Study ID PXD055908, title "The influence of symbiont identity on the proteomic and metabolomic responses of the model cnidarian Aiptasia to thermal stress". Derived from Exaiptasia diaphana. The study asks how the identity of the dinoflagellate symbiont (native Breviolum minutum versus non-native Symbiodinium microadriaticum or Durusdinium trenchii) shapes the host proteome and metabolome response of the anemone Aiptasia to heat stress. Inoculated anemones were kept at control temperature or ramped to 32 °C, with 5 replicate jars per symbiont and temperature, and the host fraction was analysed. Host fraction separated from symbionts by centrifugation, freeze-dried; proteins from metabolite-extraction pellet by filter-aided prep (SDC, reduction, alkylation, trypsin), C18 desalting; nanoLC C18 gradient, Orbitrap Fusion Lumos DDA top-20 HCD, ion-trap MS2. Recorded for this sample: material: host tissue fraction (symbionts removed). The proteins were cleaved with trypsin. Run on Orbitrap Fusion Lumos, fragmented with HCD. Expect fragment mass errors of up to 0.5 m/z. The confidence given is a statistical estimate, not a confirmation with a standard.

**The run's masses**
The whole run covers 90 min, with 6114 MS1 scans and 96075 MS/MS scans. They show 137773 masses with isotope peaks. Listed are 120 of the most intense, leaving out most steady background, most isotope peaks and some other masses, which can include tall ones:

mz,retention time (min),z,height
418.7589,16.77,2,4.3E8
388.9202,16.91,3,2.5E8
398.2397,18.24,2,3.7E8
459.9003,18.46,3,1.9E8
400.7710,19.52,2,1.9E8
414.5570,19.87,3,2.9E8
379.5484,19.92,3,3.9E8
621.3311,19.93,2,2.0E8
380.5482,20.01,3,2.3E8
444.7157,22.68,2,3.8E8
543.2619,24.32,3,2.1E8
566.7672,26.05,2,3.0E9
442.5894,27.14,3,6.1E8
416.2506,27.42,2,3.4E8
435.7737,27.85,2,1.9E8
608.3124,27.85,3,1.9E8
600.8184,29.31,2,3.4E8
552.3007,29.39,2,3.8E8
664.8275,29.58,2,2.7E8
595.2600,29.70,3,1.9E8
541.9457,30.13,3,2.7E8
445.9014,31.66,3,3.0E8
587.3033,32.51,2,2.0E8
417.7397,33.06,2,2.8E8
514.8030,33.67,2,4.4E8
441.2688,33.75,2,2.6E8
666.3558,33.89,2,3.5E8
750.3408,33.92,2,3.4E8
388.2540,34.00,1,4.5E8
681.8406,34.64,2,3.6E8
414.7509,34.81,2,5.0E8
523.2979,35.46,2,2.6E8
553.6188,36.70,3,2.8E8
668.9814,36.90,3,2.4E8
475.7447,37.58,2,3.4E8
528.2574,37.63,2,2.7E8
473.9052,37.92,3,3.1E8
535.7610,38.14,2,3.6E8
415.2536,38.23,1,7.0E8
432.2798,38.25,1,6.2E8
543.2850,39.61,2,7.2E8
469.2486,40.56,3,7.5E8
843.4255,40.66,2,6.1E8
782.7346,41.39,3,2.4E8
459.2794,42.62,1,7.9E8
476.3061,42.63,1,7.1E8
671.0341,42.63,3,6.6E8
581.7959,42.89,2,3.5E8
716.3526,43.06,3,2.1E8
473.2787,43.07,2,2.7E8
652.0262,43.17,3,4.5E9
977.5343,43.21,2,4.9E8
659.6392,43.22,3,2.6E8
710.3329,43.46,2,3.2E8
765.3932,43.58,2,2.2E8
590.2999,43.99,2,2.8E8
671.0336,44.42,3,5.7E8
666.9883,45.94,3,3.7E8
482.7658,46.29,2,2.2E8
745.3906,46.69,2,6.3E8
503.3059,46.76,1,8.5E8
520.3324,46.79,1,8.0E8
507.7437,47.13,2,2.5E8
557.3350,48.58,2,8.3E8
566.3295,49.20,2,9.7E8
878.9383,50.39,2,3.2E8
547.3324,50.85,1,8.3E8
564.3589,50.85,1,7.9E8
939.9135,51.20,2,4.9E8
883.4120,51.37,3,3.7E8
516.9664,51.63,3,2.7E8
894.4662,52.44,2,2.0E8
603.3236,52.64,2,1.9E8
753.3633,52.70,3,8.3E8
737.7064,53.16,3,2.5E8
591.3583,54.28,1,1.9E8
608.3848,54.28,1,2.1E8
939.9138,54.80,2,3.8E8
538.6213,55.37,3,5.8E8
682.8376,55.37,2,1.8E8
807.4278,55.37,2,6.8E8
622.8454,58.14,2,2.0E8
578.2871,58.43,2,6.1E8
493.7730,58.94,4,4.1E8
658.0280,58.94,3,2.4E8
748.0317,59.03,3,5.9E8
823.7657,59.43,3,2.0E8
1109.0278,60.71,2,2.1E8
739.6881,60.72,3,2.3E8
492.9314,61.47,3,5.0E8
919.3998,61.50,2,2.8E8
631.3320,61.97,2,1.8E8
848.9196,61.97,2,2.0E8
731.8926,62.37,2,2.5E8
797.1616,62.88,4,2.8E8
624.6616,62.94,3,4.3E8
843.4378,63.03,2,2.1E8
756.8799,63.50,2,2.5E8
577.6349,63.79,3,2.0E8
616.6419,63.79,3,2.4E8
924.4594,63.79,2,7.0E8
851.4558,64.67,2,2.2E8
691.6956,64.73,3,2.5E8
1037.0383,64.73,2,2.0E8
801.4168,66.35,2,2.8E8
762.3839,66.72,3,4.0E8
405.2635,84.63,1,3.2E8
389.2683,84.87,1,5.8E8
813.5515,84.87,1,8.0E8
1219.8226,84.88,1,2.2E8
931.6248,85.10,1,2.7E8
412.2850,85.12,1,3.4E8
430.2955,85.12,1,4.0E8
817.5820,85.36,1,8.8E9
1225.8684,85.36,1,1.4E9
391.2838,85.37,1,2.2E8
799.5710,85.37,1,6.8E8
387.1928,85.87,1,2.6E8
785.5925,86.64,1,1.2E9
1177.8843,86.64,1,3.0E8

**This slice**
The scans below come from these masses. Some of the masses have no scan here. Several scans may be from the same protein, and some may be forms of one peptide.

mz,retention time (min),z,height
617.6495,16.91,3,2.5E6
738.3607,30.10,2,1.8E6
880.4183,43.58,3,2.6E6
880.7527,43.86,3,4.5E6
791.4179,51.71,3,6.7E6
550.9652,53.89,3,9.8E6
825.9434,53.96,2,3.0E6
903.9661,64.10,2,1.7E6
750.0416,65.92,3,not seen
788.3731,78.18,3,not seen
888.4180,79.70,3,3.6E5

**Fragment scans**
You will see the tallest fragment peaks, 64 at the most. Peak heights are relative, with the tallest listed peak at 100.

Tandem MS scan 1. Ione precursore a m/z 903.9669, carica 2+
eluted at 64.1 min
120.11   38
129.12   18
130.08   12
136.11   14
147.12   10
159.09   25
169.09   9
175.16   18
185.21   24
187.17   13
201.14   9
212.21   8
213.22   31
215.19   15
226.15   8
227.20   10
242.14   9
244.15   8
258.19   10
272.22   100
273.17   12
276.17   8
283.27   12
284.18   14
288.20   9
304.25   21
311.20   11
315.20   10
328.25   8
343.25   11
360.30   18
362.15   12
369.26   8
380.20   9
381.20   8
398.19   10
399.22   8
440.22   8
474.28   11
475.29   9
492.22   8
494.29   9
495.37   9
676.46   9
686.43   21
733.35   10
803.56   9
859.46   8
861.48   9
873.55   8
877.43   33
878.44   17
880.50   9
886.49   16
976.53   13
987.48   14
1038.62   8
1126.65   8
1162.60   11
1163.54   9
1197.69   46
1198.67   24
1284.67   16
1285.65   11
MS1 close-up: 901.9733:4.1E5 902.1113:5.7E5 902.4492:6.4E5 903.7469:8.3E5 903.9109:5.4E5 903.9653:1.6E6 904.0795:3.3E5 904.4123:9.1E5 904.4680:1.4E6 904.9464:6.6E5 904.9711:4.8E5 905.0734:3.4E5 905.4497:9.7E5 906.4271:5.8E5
Identified fragments:
  120.11 immonium F
  136.11 immonium Y
  175.16 y1
  185.21 a2
  213.22 b2
  272.22 y2
  360.30 b3
  369.26 y3-H2O
  474.28 y4
  494.29 y9++
  495.37 a4
  686.43 y6
  886.49 y8
  987.48 y9
  1197.69 y11
  1198.67 y11 isotope
  1284.67 y12
  1285.65 y12 isotope
Candidates, best first: {"IVFYSPLTSLPDSDPR": "99%"}
From: Uncharacterized protein (A0A913YHM7)

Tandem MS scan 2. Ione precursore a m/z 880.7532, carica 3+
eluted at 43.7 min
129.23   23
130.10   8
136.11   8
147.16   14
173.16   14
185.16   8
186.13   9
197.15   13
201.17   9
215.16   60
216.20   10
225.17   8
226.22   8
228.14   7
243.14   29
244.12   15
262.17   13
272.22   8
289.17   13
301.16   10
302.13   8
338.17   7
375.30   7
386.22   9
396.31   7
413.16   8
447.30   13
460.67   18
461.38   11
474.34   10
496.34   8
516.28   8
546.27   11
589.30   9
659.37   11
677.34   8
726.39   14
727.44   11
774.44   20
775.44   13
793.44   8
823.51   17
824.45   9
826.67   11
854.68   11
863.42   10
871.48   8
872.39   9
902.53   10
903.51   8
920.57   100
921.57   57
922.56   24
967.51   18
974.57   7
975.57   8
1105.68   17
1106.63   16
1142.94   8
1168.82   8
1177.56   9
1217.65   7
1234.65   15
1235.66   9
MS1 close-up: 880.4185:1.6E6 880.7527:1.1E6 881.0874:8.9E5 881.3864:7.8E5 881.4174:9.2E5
Identified fragments:
  147.16 y1
  215.16 a2
  225.17 b2-H2O
  243.14 b2
  262.17 y2
  375.30 y3
  396.31 b4-NH3
  413.16 b4
  474.34 y4
  496.34 b5-H2O
  589.30 y5
  726.39 y6
  774.44 a7
  823.51 y7
  824.45 y7 isotope
  826.67 y15++
  871.48 b8-H2O
  872.39 b8-NH3
  902.53 y8-H2O
  920.57 y8
  921.57 y8 isotope
  974.57 y18-H2O++
  1105.68 y10
  1177.56 a11
  1217.65 y11-NH3
  1234.65 y11
  1235.66 y11 isotope
Candidates, best first: {"EILGTC[+57.0215]QSVGC[+57.0215]TVEGQPPHDVIDK as its M+1 isotope": "99%"}
From: Large ribosomal subunit protein uL11 (A0A913WQ86)

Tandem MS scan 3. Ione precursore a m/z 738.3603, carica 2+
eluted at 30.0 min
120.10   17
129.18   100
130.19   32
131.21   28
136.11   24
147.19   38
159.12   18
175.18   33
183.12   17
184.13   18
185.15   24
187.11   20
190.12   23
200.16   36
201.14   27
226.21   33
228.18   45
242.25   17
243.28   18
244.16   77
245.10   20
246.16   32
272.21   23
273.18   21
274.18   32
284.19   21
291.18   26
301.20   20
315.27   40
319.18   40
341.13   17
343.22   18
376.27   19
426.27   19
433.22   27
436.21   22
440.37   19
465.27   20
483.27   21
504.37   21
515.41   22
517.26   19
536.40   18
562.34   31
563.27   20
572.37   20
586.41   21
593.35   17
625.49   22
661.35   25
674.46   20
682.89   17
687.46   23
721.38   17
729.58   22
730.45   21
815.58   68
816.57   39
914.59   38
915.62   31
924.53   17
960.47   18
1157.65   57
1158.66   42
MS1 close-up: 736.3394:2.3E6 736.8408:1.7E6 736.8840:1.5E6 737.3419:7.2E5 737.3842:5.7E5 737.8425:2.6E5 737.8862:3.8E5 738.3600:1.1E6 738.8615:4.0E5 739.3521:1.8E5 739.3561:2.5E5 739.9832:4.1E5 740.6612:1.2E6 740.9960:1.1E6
Identified fragments:
  129.18 y1-H2O
  147.19 y1
  190.12 a1
  226.21 y2-H2O
  244.16 y2
  291.18 a2
  301.20 b2-H2O
  315.27 y3
  319.18 b2
  376.27 b3
  433.22 b4
  515.41 y5
  562.34 b5
  586.41 y6
  661.35 b6
  687.46 y7
  729.58 parent-H2O++
  815.58 y9
  816.57 y9 isotope
  914.59 y10
  1157.65 y13
  1158.66 y13 isotope
Candidates, best first: {"[+57.0215]-C[+57.0215]TGGEVGATASLAPK": "70%", "other": "30%"}
From: Large ribosomal subunit protein uL11 (A0A913WQ86), if the peptide is right

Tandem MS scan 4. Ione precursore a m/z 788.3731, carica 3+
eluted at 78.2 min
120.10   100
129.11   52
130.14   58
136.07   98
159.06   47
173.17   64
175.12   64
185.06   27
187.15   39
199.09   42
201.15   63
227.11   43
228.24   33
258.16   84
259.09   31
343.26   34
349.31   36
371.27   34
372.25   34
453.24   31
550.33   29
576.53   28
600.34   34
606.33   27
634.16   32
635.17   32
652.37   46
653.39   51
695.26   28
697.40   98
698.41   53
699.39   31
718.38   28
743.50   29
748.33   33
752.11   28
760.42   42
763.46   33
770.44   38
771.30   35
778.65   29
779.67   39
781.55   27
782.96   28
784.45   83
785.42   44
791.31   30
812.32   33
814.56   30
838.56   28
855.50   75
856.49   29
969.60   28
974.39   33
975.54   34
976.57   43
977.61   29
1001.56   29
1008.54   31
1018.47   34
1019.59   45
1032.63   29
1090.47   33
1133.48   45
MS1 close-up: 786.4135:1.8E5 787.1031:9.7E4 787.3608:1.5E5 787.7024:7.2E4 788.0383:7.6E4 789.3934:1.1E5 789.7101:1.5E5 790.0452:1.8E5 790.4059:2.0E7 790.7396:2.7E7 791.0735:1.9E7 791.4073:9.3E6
Identified fragments:
  120.10 immonium F
  136.07 immonium Y
  159.06 immonium W
  173.17 a2
  175.12 y1
  201.15 b2
  258.16 b3
  371.27 b4
  453.24 y3
  600.34 y4
  606.33 b11-H2O++
  697.40 y5
  698.41 y5 isotope
  784.45 y6 or y12++
  855.50 y7
  856.49 y7 isotope
  1001.56 y8-NH3
  1018.47 y8
  1133.48 y9
Candidates, best first: {"SLGLPEPTWTFDYASPFYDR as its M+1 isotope": "99%"}
From: Uncharacterized protein (A0A913YHM7)

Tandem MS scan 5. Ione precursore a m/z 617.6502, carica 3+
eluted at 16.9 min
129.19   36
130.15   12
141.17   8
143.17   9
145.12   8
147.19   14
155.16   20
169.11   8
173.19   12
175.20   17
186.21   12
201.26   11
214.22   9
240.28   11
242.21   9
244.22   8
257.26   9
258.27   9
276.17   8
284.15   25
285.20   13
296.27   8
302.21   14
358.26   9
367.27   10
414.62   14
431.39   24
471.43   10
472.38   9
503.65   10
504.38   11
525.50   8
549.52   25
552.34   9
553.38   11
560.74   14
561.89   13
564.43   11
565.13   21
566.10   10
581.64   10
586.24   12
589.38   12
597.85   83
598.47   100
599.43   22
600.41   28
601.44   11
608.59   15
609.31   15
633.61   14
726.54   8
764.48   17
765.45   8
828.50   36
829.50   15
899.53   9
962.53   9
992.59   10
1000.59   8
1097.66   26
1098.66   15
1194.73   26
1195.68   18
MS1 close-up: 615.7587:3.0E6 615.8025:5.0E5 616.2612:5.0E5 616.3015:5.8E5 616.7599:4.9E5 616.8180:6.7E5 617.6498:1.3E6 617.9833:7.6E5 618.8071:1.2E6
Identified fragments:
  129.19 y1-H2O
  145.12 a2
  147.19 y1
  155.16 b2-H2O
  173.19 b2
  302.21 b3
  431.39 y3
  549.52 y10++
  560.74 b12++ or y16+++
  597.85 y11++
  633.61 y12++
  828.50 y7
  829.50 y7 isotope
  899.53 y8
  1000.59 y9
  1097.66 y10
  1098.66 y10 isotope
  1194.73 y11
  1195.68 y11 isotope
Candidates, best first: {"ATEVNAAPPTAPANDKRQ": "99%"}
From: Uncharacterized protein (A0A913WSY5)

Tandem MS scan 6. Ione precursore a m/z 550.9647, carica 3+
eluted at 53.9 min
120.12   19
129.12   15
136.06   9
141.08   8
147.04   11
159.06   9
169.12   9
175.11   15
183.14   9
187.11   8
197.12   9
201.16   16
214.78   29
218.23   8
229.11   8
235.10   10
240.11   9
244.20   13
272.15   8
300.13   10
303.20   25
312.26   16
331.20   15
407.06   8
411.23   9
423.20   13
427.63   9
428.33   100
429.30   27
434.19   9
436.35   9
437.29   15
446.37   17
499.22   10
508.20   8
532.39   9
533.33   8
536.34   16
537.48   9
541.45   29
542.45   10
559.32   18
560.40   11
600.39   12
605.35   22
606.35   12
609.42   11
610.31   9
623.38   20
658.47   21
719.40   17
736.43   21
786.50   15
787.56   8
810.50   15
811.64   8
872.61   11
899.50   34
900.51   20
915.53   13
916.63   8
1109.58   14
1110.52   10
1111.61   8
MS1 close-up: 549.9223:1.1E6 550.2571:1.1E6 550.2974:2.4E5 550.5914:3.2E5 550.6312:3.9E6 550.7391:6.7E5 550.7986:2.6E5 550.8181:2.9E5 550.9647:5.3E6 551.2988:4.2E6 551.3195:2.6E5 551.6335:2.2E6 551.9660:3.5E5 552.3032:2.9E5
Identified fragments:
  129.12 y1-H2O
  147.04 y1
  201.16 y2-NH3
  218.23 y2
  235.10 b2-NH3
  312.26 b6++
  331.20 y3
  423.20 b4
  428.33 y4-H2O
  446.37 y4
  536.34 b5
  559.32 y5
  605.35 b6-H2O
  623.38 b6
  658.47 y6
  736.43 b7
  786.50 y7
  787.56 y7 isotope
  915.53 y8
  916.63 y8 isotope
Candidates, best first: {"HNGNISLEQVIDIAK": "99%"}
From: Large ribosomal subunit protein uL11 (A0A913WQ86)

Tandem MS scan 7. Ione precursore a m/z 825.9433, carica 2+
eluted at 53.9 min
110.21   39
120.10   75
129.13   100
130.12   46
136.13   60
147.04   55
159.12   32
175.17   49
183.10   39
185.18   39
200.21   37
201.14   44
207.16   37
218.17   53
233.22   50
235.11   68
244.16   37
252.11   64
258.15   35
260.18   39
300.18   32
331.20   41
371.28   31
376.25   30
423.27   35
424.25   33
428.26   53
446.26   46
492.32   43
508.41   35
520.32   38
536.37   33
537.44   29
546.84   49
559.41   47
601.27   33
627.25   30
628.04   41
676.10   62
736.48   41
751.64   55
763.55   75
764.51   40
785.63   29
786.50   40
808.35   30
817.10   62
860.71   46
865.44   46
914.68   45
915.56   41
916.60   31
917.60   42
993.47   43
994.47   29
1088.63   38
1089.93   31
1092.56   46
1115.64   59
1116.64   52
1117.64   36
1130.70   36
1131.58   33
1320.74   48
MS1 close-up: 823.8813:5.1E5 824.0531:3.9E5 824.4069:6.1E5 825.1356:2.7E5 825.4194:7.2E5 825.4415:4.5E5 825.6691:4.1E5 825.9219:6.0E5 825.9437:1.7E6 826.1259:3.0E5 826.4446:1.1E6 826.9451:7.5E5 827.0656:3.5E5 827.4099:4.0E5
The same neutral mass as scan 6, at another charge and at about the same time. Shared peaks include that scan's b7, y1, y2, y3, y4, y5, y7 and y8.
Identified fragments:
  129.13 y1-H2O
  147.04 y1
  218.17 y2
  235.11 b2-NH3
  252.11 b2
  331.20 y3
  423.27 b4
  446.26 y4
  536.37 b5
  559.41 y5
  736.48 b7
  786.50 y7
  817.10 parent-H2O++
  865.44 b8
  915.56 y8
  993.47 b9
  994.47 b9 isotope
  1092.56 b10
  1115.64 y10
  1116.64 y10 isotope
  1320.74 b12
Candidates, best first: {"HNGNISLEQVIDIAK": "99%"}
From: Large ribosomal subunit protein uL11 (A0A913WQ86)

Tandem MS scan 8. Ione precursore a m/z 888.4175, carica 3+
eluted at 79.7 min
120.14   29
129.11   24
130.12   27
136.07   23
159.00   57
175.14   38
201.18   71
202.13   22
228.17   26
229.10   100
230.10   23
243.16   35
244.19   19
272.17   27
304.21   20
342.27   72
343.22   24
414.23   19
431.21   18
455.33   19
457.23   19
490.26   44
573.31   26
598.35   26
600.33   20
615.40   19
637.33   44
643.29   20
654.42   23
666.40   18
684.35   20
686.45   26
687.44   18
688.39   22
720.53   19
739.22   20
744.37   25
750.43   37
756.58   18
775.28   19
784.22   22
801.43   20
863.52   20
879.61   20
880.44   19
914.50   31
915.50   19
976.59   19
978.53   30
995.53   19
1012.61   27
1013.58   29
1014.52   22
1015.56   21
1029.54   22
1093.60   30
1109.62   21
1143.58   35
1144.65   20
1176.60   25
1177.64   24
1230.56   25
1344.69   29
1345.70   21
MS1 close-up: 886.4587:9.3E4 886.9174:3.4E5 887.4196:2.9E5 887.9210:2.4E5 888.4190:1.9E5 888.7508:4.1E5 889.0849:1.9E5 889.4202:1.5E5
Identified fragments:
  159.00 immonium W
  175.14 y1
  201.18 a2
  229.10 b2
  304.21 y2
  342.27 b3
  455.33 b4
  490.26 y3
  637.33 y4
  666.40 b6-NH3
  750.43 y5
  863.52 y6
  978.53 y7
  1093.60 y8
Candidates, best first: {"DLIINNDSAWINSNDDLLM[+15.9949]WER": "99%"}
From: Uncharacterized protein (A0A913WSY5)

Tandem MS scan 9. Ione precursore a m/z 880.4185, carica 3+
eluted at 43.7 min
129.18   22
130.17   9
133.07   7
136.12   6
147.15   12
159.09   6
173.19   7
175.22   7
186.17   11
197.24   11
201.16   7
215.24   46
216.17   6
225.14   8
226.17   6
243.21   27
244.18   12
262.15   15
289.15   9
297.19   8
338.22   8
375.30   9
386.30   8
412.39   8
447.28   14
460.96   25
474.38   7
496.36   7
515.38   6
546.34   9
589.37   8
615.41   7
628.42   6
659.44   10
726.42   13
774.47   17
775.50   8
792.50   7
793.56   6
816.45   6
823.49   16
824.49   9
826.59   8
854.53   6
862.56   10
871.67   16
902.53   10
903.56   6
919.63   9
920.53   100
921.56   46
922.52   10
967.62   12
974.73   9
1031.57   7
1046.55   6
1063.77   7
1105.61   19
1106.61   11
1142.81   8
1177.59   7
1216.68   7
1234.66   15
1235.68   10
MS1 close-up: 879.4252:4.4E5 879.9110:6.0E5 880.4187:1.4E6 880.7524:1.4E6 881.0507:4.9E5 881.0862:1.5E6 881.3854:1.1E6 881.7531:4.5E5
Identified fragments:
  129.18 y1-H2O
  147.15 y1
  215.24 a2
  225.14 b2-H2O
  243.21 b2
  262.15 y2
  338.22 b3-H2O
  375.30 y3
  412.39 y7++
  460.96 y8++
  474.38 y4
  496.36 b5-H2O
  589.37 y5
  726.42 y6
  774.47 a7
  823.49 y7
  824.49 y7 isotope
  826.59 y15++
  902.53 y8-H2O
  919.63 y17++
  920.53 y8
  921.56 y8 isotope
  974.73 y18-H2O++
  1031.57 y9-NH3
  1063.77 y19++
  1105.61 y10
  1106.61 y10 isotope
  1142.81 y21++
  1177.59 a11
  1216.68 y11-H2O
  1234.66 y11
  1235.68 y11 isotope
Candidates, best first: {"EILGTC[+57.0215]QSVGC[+57.0215]TVEGQPPHDVIDK": "99%"}
From: Large ribosomal subunit protein uL11 (A0A913WQ86)

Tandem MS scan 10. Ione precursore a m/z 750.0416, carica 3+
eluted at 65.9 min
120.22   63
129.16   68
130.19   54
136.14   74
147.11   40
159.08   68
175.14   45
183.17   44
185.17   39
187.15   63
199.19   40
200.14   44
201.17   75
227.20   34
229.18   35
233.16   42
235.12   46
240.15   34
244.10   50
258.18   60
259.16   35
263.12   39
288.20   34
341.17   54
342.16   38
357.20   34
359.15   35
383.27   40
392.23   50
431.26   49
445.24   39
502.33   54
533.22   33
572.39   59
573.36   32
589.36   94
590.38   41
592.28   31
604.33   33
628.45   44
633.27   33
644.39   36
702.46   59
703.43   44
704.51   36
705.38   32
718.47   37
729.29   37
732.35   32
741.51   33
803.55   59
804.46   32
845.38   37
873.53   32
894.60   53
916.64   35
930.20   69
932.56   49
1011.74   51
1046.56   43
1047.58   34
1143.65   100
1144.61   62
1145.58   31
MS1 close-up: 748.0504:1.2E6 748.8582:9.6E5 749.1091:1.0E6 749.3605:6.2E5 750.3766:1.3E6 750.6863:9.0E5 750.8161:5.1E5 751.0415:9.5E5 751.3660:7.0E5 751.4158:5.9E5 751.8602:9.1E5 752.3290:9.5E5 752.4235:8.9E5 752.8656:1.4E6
Identified fragments:
  120.22 immonium F
  159.08 a2
  175.14 y1
  187.15 b2
  288.20 a3
  431.26 y4
  445.24 b4
  502.33 y5
  572.39 y11++
  589.36 y6
  590.38 y6 isotope
  592.28 b5
  702.46 y7
  729.29 y14++
  803.55 y8
  804.46 y8 isotope
  932.56 y9
  1046.56 y10
  1047.58 y10 isotope
  1143.65 y11
  1144.61 y11 isotope
Candidates, best first: {"DAEEFISVTLPNETLSAGAQR": "99%"}
From: Uncharacterized protein (A0A913X9A8)

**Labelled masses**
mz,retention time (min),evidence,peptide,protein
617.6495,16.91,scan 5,ATEVNAAPPTAPANDKRQ,Uncharacterized protein (A0A913WSY5)
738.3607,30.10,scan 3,[+57.0215]-C[+57.0215]TGGEVGATASLAPK (uncertain),"Large ribosomal subunit protein uL11 (A0A913WQ86), if the peptide is right"
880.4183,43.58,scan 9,EILGTC[+57.0215]QSVGC[+57.0215]TVEGQPPHDVIDK,Large ribosomal subunit protein uL11 (A0A913WQ86)
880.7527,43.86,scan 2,EILGTC[+57.0215]QSVGC[+57.0215]TVEGQPPHDVIDK as its M+1 isotope,Large ribosomal subunit protein uL11 (A0A913WQ86)
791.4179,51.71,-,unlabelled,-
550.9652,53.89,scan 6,HNGNISLEQVIDIAK,Large ribosomal subunit protein uL11 (A0A913WQ86)
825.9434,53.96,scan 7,HNGNISLEQVIDIAK,Large ribosomal subunit protein uL11 (A0A913WQ86)
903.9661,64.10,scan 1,IVFYSPLTSLPDSDPR,Uncharacterized protein (A0A913YHM7)
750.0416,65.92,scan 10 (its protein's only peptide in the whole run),DAEEFISVTLPNETLSAGAQR,Uncharacterized protein (A0A913X9A8) (rests on one peptide)
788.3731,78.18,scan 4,SLGLPEPTWTFDYASPFYDR as its M+1 isotope,Uncharacterized protein (A0A913YHM7)
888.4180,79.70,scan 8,DLIINNDSAWINSNDDLLM[+15.9949]WER,Uncharacterized protein (A0A913WSY5)

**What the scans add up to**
- Scans 1 and 4: 2 peptides of Uncharacterized protein (A0A913YHM7). These scans cover residues 196-211 and 2344-2363 of its 2910 residues.
- Scans 2, 6, 7 and 9: 2 peptides of Large ribosomal subunit protein uL11 (A0A913WQ86). These scans cover residues 100-114 and 131-154 of its 166 residues. Scan 3 may belong here too.
- Scans 5 and 8: 2 peptides of Uncharacterized protein (A0A913WSY5). These scans cover residues 207-228 and 232-249 of its 249 residues.